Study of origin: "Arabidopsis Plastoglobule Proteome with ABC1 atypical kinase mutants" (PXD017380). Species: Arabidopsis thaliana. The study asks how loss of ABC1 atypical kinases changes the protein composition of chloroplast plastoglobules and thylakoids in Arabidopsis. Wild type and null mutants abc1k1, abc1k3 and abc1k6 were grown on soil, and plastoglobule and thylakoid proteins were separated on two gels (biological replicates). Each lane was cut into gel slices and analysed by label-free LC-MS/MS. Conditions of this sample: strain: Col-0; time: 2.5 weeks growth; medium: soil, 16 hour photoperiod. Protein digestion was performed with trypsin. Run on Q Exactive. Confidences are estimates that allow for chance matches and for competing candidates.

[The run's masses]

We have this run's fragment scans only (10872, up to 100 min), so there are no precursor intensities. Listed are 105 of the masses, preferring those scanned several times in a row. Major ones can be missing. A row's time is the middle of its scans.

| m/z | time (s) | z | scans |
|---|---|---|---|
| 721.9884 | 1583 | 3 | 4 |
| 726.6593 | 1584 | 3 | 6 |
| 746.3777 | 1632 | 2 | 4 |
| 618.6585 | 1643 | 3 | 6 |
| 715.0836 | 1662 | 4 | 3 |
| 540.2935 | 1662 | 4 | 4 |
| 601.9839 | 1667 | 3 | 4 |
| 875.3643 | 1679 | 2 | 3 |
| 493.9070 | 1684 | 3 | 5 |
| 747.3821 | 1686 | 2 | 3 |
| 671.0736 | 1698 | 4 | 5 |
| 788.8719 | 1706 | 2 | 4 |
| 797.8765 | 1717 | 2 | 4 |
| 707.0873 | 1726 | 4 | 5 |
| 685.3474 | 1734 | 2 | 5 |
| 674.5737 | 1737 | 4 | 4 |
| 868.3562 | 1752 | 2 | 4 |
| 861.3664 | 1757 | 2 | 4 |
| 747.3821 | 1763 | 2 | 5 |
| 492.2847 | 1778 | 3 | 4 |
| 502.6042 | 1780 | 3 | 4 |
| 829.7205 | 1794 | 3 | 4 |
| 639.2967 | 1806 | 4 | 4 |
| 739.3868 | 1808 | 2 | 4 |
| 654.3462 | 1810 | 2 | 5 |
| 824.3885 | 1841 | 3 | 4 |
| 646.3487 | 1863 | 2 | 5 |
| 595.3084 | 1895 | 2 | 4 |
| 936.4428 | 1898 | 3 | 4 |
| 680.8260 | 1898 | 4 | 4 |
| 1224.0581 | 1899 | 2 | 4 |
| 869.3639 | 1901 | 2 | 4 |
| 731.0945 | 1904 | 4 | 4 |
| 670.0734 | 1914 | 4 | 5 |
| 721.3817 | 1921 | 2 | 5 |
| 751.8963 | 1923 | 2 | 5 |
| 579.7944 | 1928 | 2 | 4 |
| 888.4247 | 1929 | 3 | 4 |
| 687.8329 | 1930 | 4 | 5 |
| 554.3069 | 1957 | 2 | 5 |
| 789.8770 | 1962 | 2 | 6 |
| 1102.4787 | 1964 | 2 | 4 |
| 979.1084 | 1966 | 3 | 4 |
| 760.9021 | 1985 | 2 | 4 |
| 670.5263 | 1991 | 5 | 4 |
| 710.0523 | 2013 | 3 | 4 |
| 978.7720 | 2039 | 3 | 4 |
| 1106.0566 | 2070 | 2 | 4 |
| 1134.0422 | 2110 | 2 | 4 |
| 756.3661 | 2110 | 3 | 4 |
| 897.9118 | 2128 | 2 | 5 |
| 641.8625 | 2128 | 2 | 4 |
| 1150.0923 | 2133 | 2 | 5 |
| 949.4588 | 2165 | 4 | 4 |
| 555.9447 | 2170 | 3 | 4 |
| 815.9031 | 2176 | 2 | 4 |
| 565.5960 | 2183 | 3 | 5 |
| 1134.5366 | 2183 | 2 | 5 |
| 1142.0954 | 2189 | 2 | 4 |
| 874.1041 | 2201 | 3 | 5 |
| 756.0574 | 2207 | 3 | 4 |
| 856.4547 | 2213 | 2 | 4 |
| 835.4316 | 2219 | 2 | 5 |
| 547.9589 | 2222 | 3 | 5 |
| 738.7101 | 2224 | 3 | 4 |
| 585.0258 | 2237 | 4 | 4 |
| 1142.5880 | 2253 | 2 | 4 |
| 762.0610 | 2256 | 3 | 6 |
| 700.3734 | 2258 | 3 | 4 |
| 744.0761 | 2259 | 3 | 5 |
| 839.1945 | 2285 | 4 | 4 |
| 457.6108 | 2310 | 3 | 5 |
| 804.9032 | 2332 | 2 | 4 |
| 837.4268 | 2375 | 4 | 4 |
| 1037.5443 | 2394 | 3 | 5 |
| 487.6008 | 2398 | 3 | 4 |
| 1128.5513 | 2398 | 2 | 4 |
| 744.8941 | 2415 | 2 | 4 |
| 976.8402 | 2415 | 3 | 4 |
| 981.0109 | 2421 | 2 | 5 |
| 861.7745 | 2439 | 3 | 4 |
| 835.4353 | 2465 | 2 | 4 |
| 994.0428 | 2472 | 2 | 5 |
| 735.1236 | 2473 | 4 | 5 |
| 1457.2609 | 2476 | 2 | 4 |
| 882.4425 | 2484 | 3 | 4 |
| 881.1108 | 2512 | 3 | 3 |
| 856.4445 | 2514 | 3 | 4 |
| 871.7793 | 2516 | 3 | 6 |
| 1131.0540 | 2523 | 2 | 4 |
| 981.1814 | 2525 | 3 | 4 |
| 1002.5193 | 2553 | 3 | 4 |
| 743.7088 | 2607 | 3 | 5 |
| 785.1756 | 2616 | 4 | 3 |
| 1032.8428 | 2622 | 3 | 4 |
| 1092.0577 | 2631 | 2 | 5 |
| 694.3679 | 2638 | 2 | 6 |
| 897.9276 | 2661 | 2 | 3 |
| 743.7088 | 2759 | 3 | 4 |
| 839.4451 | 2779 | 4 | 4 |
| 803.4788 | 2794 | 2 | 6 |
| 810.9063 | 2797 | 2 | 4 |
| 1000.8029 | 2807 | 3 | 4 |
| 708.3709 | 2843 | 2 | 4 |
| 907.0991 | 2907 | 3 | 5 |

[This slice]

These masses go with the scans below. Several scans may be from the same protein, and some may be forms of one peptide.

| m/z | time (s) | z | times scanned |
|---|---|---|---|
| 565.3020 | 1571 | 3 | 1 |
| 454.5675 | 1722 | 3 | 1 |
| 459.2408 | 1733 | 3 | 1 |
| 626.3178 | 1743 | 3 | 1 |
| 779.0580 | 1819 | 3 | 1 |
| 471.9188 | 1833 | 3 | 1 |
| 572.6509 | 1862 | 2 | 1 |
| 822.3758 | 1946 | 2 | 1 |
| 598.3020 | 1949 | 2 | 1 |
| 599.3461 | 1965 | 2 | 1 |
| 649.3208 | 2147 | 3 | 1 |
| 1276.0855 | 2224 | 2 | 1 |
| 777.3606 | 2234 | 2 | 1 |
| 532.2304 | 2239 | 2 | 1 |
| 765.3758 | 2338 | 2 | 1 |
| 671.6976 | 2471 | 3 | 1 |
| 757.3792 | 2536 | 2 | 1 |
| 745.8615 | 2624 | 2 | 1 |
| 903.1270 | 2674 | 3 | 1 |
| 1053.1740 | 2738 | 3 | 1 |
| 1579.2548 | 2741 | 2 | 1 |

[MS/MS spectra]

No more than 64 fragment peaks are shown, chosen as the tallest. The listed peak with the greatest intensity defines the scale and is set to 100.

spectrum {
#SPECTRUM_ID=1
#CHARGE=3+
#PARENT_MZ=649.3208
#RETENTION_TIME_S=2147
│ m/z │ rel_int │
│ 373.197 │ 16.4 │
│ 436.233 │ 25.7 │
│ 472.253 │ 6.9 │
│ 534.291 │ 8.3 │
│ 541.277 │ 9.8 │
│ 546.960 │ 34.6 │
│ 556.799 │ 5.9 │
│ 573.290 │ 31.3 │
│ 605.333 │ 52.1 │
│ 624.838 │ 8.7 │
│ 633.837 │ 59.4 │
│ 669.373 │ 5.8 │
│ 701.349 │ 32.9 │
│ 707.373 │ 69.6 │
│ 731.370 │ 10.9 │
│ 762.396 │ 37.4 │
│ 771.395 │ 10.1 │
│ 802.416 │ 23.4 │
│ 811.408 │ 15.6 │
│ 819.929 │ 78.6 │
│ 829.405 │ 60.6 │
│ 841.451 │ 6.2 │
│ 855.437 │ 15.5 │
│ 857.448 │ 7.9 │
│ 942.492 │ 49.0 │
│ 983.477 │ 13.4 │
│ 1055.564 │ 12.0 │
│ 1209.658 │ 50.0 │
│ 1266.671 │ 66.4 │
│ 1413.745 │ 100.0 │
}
Annotation:
436.23  y4
573.29  y5
701.35  y6
829.41  y7
942.49  y8
1055.56  y9
556.80  y10++
1209.66  y11
605.33  y11++
1266.67  y12
633.84  y12++
1413.75  y13
707.37  y13++
771.40  y14++
819.93  y15++
546.96  y15+++
811.41  y15-NH3++
Call: C[+57.0215]FPQFGPGLIQQHGFGR 0.99
Source protein: glucose-6-phosphate 1-epimerase (At5g66530, Q9FJY6)

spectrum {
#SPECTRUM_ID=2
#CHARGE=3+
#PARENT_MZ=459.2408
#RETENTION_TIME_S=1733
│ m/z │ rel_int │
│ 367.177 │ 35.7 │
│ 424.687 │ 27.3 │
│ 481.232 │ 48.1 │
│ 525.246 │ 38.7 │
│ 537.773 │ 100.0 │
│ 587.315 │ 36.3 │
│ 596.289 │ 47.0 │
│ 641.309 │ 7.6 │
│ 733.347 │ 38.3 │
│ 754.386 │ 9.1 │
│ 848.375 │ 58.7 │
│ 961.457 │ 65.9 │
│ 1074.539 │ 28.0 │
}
Annotation:
525.25  y4
596.29  y5
733.35  y6
367.18  y6++
848.38  y7
424.69  y7++
961.46  y8
481.23  y8++
1074.54  y9
537.77  y9++
587.32  y10++
Call: TTVLLDHAGFC[+71.0371]K 0.70 / another sequence or form 0.30
Source protein: Catalytic/ hydrolase (At2g35440, Q682E0), if the peptide is right

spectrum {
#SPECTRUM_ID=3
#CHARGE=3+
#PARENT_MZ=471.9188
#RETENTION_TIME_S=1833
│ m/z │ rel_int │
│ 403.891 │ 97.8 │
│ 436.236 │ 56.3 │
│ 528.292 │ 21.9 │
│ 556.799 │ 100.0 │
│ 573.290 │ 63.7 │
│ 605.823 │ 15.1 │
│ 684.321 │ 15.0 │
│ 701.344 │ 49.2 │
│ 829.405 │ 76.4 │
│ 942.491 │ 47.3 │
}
Against scan 1, this peptide measures about 532.21 Da lighter. Recurring here: scan 1's y4, y5, y6, y7, y8 and y10++.
Annotation:
436.24  y4
573.29  y5
701.34  y6
829.41  y7
942.49  y8
528.29  y9++
556.80  y10++
403.89  y11+++
684.32  y6-NH3
Call: FGPGLIQQHGFGR 0.99
Source protein: glucose-6-phosphate 1-epimerase (At5g66530, Q9FJY6)

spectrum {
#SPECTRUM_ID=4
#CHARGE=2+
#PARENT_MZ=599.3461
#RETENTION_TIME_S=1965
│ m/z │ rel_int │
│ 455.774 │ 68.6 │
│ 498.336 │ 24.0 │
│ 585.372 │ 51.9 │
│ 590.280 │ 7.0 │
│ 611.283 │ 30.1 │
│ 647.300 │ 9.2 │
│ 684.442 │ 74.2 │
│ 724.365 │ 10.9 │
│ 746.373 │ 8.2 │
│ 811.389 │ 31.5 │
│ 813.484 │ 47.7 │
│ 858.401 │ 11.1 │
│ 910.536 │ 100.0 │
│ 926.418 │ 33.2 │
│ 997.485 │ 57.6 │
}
Annotation:
498.34  y4
585.37  y5
684.44  y6
813.48  y7
910.54  y8
455.77  y8++
Call: SLSPEVSPLLR 0.99
Source protein: Probable ribose-5-phosphate isomerase 4, chloroplastic (RPI4, Q9FI13)

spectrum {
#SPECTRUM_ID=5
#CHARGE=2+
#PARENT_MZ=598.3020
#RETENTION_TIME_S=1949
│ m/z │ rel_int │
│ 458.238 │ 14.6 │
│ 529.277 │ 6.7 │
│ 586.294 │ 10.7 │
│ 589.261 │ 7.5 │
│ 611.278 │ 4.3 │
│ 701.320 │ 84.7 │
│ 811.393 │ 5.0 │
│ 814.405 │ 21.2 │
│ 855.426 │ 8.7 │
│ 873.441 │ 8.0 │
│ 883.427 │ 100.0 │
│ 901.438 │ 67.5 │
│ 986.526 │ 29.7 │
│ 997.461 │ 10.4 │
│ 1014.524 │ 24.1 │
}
Annotation:
458.24  b4
529.28  b5
586.29  b6
701.32  b7
814.41  b8
901.44  b9
1014.52  b10
883.43  b9-H2O
873.44  a9
986.53  a10
Call: RSVDAGDLSLY 0.99
Source protein: Soluble inorganic pyrophosphatase 6, chloroplastic (PPA6, Q9LXC9)

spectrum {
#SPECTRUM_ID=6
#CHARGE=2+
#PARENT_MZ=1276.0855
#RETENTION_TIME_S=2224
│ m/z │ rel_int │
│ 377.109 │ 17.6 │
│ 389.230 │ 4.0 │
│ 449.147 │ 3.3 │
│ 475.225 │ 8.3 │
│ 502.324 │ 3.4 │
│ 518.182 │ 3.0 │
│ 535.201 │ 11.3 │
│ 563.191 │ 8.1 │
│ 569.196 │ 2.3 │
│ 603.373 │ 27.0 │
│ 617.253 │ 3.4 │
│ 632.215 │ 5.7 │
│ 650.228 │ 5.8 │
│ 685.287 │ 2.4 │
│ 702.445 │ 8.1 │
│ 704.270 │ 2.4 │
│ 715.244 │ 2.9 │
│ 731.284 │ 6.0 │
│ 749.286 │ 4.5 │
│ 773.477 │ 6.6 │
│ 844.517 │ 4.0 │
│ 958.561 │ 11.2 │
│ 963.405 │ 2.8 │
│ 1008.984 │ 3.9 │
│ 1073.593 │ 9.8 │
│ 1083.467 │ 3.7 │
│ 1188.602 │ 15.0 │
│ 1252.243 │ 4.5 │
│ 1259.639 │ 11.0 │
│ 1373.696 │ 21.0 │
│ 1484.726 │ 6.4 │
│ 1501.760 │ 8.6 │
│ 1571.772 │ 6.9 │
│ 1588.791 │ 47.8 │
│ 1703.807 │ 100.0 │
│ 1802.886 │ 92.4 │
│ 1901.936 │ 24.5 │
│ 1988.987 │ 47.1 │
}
Annotation:
502.32  y4
603.37  y5
702.45  y6
773.48  y7
844.52  y8
958.56  y9
1073.59  y10
1188.60  y11
1259.64  y12
1373.70  y13
1501.76  y14
1588.79  y15
1703.81  y16
1802.89  y17
1901.94  y18
1988.99  y19
377.11  b3
563.19  b4
650.23  b5
749.29  b6
963.41  b8
1484.73  y14-NH3
1571.77  y15-NH3
632.22  b5-H2O
731.28  b6-H2O
535.20  a4
449.15  M[+15.9949]DW internal
Call: NM[+15.9949]DWSVVDSQNADDNAAVTLELK 0.99
Source protein: glucose-6-phosphate 1-epimerase (At5g66530, Q9FJY6)

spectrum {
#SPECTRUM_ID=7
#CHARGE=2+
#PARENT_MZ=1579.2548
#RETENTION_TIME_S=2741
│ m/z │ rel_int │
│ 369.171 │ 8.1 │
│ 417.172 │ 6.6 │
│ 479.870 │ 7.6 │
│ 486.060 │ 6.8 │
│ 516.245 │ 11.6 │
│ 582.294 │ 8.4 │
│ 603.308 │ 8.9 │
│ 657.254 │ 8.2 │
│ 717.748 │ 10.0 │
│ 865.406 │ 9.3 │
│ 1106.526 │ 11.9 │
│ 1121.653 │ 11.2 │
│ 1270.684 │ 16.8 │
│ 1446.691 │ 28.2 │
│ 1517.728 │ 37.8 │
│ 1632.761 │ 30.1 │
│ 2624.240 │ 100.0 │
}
Annotation:
603.31  y6
865.41  y8
1446.69  y13
1517.73  y14
1632.76  y15
2624.24  y24
369.17  b4-H2O
516.25  b5-H2O
582.29  PNELQ internal
Call: DAVTFPGFVDTVYLDAPNELQFDNGLGDK 0.60 / another sequence or form 0.40
Source protein: glucose-6-phosphate 1-epimerase (At5g66530, Q9FJY6), if the peptide is right

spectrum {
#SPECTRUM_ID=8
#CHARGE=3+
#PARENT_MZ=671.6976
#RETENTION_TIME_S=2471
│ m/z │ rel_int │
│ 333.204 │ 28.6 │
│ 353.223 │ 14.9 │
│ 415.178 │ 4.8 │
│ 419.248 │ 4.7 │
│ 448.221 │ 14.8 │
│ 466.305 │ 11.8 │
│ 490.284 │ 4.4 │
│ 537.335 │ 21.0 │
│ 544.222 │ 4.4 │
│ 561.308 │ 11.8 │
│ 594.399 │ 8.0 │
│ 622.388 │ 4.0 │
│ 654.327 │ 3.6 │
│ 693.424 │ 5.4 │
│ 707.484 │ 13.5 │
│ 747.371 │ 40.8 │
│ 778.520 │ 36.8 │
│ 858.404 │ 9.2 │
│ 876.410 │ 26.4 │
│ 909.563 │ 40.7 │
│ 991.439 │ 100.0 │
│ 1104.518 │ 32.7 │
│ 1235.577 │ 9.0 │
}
Annotation:
448.22  y3
561.31  y4
747.37  y6
876.41  y7
991.44  y8
1104.52  y9
1235.58  y10
594.40  b6
707.48  b7
778.52  b8
909.56  b9
858.40  y7-H2O
466.31  PLAAL internal
Call: IKPLAALAMIDEGELDWK 0.99
Source protein: Soluble inorganic pyrophosphatase 6, chloroplastic (PPA6, Q9LXC9)

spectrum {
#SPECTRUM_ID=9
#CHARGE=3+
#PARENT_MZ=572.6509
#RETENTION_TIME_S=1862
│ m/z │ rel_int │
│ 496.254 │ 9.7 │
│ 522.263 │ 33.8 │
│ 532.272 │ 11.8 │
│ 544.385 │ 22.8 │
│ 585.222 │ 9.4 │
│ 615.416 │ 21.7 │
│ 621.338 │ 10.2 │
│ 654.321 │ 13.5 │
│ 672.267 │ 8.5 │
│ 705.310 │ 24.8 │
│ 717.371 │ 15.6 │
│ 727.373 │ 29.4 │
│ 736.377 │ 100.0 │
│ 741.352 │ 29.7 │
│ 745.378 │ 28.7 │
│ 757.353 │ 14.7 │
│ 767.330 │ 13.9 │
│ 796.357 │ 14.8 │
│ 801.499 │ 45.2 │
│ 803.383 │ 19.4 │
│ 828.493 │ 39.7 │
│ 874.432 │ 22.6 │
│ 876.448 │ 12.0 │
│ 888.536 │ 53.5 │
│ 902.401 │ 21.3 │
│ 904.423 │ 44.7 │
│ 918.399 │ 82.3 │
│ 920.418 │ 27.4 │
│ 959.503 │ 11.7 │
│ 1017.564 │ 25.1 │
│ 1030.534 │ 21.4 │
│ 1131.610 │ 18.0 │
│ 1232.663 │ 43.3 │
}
Annotation:
544.39  y4
615.42  y5
801.50  y6
888.54  y7
1017.56  y8
1131.61  y9
1232.66  y10
745.38  y12++
736.38  y12-H2O++
727.37  b12-NH3++
Call: IIQETNESWAK[+57.0215]LVK 0.65 / IIQETNESWAKLVK[+57.0215] 0.05 / another sequence or form 0.30
Too few site-determining ions to place the modification firmly.
Source protein: Soluble inorganic pyrophosphatase 6, chloroplastic (PPA6, Q9LXC9), if the peptide is right

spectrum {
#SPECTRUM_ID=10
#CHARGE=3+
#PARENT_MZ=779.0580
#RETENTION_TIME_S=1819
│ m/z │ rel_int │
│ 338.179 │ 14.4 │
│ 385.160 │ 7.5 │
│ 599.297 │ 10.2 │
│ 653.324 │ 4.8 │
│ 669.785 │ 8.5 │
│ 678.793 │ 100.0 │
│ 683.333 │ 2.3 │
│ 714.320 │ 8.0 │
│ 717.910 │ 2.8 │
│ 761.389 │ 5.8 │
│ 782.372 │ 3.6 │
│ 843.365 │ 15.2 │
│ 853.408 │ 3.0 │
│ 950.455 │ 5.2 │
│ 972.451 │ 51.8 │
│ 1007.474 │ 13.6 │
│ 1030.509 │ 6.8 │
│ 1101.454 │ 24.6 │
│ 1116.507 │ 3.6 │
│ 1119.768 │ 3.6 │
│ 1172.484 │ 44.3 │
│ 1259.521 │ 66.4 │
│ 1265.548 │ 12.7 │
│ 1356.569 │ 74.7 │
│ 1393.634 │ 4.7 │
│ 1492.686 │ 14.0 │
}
Annotation:
338.18  y2
653.32  y5
782.37  y6
853.41  y7
950.46  y8
1007.47  y9
1265.55  y11
1393.63  y12
1492.69  y13
Call: IYNPQVKVQEEGPAESLDYR 0.90
Source protein: Soluble inorganic pyrophosphatase 6, chloroplastic (PPA6, Q9LXC9)

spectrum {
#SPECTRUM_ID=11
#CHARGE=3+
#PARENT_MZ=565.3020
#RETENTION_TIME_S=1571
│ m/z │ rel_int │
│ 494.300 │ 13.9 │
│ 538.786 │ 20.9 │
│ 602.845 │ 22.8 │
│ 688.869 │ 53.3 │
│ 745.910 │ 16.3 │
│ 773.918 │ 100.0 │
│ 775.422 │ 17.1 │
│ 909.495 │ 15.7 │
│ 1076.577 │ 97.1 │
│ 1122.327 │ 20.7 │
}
Annotation:
494.30  y4
1076.58  y9
538.79  y9++
602.85  y10++
688.87  y12++
773.92  y14++
Call: FGLGDKPANK[+57.0215]DYALK 0.35 / another sequence or form 0.65
Source protein: Soluble inorganic pyrophosphatase 6, chloroplastic (PPA6, Q9LXC9), if the peptide is right

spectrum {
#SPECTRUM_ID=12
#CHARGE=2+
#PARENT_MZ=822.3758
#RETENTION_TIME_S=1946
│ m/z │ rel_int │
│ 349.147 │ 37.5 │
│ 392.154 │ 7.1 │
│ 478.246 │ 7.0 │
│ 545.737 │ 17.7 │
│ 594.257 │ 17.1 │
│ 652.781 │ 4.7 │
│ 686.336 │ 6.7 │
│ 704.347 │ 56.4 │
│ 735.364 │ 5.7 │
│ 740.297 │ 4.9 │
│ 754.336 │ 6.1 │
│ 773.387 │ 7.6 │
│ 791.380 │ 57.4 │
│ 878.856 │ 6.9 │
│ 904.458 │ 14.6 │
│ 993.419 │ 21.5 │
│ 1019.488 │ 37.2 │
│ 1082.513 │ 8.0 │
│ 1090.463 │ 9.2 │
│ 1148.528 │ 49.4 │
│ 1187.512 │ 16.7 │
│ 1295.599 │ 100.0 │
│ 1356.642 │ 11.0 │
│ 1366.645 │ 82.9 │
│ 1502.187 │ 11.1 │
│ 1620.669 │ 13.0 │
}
Annotation:
478.25  y4
704.35  y6
791.38  y7
904.46  y8
1019.49  y9
1148.53  y10
1295.60  y11
1366.65  y12
349.15  b3
740.30  b6
686.34  y6-H2O
Call: NYAFEDISPEETTK 0.99
Source protein: Protein TIC 40, chloroplastic (TIC40, Q9FMD5)

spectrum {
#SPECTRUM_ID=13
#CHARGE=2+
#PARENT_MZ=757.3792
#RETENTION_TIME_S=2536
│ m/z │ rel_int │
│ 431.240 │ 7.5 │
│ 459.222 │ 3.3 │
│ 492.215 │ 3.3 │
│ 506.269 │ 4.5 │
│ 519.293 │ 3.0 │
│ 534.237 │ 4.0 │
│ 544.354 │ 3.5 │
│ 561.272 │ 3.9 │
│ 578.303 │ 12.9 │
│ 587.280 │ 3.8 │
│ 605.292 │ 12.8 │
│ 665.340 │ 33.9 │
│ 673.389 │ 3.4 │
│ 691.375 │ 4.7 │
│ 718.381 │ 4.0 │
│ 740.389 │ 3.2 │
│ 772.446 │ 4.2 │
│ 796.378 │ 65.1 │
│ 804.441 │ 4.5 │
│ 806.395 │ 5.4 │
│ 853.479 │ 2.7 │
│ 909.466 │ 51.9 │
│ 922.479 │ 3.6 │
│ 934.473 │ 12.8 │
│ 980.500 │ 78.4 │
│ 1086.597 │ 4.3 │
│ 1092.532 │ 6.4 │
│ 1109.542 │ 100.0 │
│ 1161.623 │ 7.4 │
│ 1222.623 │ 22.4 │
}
Annotation:
431.24  y3
578.30  y4
665.34  y5
796.38  y6
909.47  y7
980.50  y8
1109.54  y9
1222.62  y10
605.29  b6
718.38  b7
561.27  y4-NH3
1092.53  y9-NH3
587.28  b6-H2O
Call: SGFIEALMSFQQR 0.99
Source protein: Dehydrodolichyl diphosphate synthase 2 (At5g58770, Q56Y11)

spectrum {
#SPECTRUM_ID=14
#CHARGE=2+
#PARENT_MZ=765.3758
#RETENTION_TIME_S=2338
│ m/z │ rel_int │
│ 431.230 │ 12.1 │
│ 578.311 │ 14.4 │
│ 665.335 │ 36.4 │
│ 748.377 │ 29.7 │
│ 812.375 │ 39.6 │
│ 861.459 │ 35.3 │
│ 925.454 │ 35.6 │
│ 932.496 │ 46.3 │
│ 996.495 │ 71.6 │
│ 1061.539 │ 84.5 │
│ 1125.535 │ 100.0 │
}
Against scan 13, the neutral mass is about 15.99 Da heavier. The peaks in common include scan 13's y3, y4 and y5. Moved by the same mass: that scan's y6 to 812.38, y7 to 925.45, y8 to 996.50, y9 to 1125.54.
Annotation:
431.23  y3
578.31  y4
665.34  y5
812.38  y6
925.45  y7
996.50  y8
1125.54  y9
748.38  y6-CH4SO
861.46  y7-CH4SO
932.50  y8-CH4SO
1061.54  y9-CH4SO
Call: SGFIEALM[+15.9949]SFQQR 0.99
Source protein: Dehydrodolichyl diphosphate synthase 2 (At5g58770, Q56Y11)

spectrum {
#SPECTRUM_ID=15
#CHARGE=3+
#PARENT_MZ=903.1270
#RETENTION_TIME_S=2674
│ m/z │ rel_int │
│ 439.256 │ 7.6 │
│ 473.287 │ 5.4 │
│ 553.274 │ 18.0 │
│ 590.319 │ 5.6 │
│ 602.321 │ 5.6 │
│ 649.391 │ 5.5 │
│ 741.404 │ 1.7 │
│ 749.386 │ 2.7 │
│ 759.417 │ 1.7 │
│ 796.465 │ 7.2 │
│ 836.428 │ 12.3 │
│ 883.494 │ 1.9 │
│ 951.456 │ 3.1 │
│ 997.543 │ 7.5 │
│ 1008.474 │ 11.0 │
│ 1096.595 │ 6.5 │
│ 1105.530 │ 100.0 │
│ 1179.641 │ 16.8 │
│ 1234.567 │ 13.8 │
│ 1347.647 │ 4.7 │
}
Annotation:
473.29  y4
602.32  y5
749.39  y6
836.43  y7
951.46  y8
1008.47  y9
1105.53  y10
553.27  y10++
1234.57  y11
1347.65  y12
439.26  b4
649.39  b6
796.47  b7
883.49  b8
997.54  b9
1096.60  b10
1179.64  b11-H2O
Call: PLLDPLFSNVTYLEPGDSFELNAR 0.99
Source protein: Metallo-hydrolase/oxidoreductase superfamily protein (T3M22.5, Q9C535)

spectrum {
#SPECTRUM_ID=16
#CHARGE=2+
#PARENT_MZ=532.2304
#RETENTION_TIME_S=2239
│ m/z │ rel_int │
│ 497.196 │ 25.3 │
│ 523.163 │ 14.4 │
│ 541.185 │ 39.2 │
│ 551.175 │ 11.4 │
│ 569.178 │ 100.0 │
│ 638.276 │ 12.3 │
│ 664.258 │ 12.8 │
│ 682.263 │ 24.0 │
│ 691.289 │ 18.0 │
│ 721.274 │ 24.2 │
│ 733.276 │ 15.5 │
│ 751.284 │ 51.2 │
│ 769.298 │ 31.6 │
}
Annotation:
691.29  y6
569.18  b6
682.26  b7
769.30  b8
551.18  b6-H2O
664.26  b7-H2O
751.28  b8-H2O
541.19  a6
Call: SVDAGDLSLY and an aluminium ion in place of three protons (+23.958 Da), position not fixed by the fragments 0.40 / another sequence or form 0.60
Source protein: Soluble inorganic pyrophosphatase 6, chloroplastic (PPA6, Q9LXC9), if the peptide is right

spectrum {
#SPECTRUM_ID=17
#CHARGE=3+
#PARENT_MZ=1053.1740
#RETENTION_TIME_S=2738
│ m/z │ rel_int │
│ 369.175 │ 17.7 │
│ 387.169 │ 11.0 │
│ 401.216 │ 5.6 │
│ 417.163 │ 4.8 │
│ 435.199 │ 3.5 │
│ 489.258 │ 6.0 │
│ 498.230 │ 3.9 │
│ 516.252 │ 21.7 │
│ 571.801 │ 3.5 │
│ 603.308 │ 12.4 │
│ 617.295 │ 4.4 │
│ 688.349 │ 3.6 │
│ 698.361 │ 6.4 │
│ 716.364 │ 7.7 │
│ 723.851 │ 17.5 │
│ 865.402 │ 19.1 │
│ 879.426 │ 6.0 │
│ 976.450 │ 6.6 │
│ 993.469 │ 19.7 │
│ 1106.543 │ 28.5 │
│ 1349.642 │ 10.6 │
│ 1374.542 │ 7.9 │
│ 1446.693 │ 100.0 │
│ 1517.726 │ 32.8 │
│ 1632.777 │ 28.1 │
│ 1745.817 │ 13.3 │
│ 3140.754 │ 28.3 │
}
Annotation:
489.26  y5
603.31  y6
865.40  y8
993.47  y9
1106.54  y10
1349.64  y12
1446.69  y13
723.85  y13++
1517.73  y14
1632.78  y15
1745.82  y16
976.45  y9-NH3
369.18  b4-H2O
516.25  b5-H2O
401.22  PGFV internal
617.30  PGFVDT internal
Call: DAVTFPGFVDTVYLDAPNELQFDNGLGDK 0.90
Source protein: glucose-6-phosphate 1-epimerase (At5g66530, Q9FJY6)

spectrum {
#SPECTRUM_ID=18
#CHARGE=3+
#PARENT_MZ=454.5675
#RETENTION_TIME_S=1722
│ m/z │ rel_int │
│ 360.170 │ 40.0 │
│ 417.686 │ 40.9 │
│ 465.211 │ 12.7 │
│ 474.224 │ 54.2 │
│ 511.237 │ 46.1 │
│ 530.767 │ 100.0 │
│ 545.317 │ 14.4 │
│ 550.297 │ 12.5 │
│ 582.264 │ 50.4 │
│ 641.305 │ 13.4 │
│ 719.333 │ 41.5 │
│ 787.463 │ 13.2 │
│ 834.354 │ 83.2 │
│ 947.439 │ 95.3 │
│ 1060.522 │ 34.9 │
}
Annotation:
511.24  y4
582.26  y5
719.33  y6
360.17  y6++
834.35  y7
417.69  y7++
947.44  y8
474.22  y8++
1060.52  y9
530.77  y9++
465.21  y8-H2O++
Call: TTVLLDHAGFC[+57.0215]K 0.99
Source protein: Catalytic/ hydrolase (At2g35440, Q682E0)

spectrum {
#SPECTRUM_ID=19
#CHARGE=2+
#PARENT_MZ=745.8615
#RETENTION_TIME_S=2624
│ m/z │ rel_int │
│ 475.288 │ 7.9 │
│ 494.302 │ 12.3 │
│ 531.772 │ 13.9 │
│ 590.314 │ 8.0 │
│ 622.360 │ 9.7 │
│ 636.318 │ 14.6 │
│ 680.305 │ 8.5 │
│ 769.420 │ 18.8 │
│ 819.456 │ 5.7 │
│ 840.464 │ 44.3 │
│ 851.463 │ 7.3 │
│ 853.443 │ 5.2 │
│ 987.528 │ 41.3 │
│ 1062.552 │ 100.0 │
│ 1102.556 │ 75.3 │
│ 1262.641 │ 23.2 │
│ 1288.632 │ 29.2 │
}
Annotation:
494.30  y4
622.36  y5
769.42  y6
840.46  y7
987.53  y8
1102.56  y9
1288.63  y10
636.32  y10-NH3++
Call: AMWDFAFQALYK 0.99
Source protein: glucose-6-phosphate 1-epimerase (At5g66530, Q9FJY6)

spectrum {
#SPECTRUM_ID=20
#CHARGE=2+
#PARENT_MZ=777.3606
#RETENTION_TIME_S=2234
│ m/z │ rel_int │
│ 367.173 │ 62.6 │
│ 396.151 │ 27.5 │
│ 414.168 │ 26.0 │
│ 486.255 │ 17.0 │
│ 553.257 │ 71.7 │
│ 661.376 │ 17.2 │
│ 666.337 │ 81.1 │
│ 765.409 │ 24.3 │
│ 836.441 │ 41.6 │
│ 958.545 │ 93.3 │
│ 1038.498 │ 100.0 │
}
Annotation:
367.17  y3
553.26  y4
666.34  y5
765.41  y6
836.44  y7
1038.50  y9
Call: NTNWSDAVLWNPH 0.99
Source protein: glucose-6-phosphate 1-epimerase (At5g66530, Q9FJY6)

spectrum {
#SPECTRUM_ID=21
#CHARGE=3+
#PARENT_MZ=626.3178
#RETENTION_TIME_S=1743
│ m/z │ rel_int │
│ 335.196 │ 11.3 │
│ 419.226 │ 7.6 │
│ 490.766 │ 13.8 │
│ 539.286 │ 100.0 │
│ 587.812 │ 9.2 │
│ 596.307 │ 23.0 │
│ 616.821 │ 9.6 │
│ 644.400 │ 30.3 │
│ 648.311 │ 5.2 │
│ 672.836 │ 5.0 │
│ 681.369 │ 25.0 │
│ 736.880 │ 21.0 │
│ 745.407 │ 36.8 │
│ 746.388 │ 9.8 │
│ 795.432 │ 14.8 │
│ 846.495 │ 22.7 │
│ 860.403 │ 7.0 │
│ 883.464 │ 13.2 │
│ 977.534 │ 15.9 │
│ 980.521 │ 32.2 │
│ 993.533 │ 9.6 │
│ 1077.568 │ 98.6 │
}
Annotation:
419.23  y4
883.46  y8
980.52  y9
490.77  y9++
1077.57  y10
539.29  y10++
596.31  y11++
681.37  y13++
795.43  y15++
672.84  y13-NH3++
736.88  y14-H2O++
Call: SAEVEGLNPPHDLVNSAK 0.90
Source protein: Uncharacterized protein F22O6_50 (F22O6_50, Q9SVD8)

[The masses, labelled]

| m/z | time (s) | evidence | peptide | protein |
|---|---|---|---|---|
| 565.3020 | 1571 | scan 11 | FGLGDKPANK[+57.0215]DYALK (only a guess) | PPA6, if the peptide is right |
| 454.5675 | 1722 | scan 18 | TTVLLDHAGFC[+57.0215]K | Catalytic/ hydrolase (Q682E0) |
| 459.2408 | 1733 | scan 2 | TTVLLDHAGFC[+71.0371]K (uncertain) | Catalytic/ hydrolase (Q682E0), if the peptide is right |
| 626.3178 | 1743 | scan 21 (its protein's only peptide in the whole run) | SAEVEGLNPPHDLVNSAK | Uncharacterized protein F22O6_50 (Q9SVD8) (rests on one peptide) |
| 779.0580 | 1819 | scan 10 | IYNPQVKVQEEGPAESLDYR | PPA6 |
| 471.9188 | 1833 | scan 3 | FGPGLIQQHGFGR | glucose-6-phosphate 1-epimerase (Q9FJY6) |
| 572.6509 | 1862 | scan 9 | IIQETNESWAK[+57.0215]LVK (uncertain) | PPA6, if the peptide is right |
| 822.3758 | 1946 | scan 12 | NYAFEDISPEETTK | TIC40 |
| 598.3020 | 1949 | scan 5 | RSVDAGDLSLY | PPA6 |
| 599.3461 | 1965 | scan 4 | SLSPEVSPLLR | RPI4 |
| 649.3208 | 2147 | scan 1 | C[+57.0215]FPQFGPGLIQQHGFGR | glucose-6-phosphate 1-epimerase (Q9FJY6) |
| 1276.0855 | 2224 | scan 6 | NM[+15.9949]DWSVVDSQNADDNAAVTLELK | glucose-6-phosphate 1-epimerase (Q9FJY6) |
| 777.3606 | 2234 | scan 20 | NTNWSDAVLWNPH | glucose-6-phosphate 1-epimerase (Q9FJY6) |
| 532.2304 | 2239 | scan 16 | SVDAGDLSLY plus an aluminium ion in place of three protons (+23.958 Da), site not determined (only a guess) | PPA6, if the peptide is right |
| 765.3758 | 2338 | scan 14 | SGFIEALM[+15.9949]SFQQR | At5g58770 |
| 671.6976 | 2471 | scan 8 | IKPLAALAMIDEGELDWK | PPA6 |
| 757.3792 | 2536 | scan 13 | SGFIEALMSFQQR | At5g58770 |
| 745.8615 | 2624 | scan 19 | AMWDFAFQALYK | glucose-6-phosphate 1-epimerase (Q9FJY6) |
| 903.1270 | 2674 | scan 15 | PLLDPLFSNVTYLEPGDSFELNAR | T3M22.5 |
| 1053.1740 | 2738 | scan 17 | DAVTFPGFVDTVYLDAPNELQFDNGLGDK | glucose-6-phosphate 1-epimerase (Q9FJY6) |
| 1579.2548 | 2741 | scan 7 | DAVTFPGFVDTVYLDAPNELQFDNGLGDK (uncertain) | glucose-6-phosphate 1-epimerase (Q9FJY6), if the peptide is right |

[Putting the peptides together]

- Scans 1, 3, 6, 17, 19 and 20: 6 peptides of glucose-6-phosphate 1-epimerase (At5g66530, Q9FJY6). These scans cover residues 100-139, 146-157, 224-252 and 257-269 of its 307 residues. Scan 7 may belong here too.
- Scans 5, 8 and 10: 3 peptides of Soluble inorganic pyrophosphatase 6, chloroplastic (PPA6, Q9LXC9). These scans cover residues 60-79, 195-212 and 290-300 of its 300 residues. Scans 9, 11 and 16 may belong here too.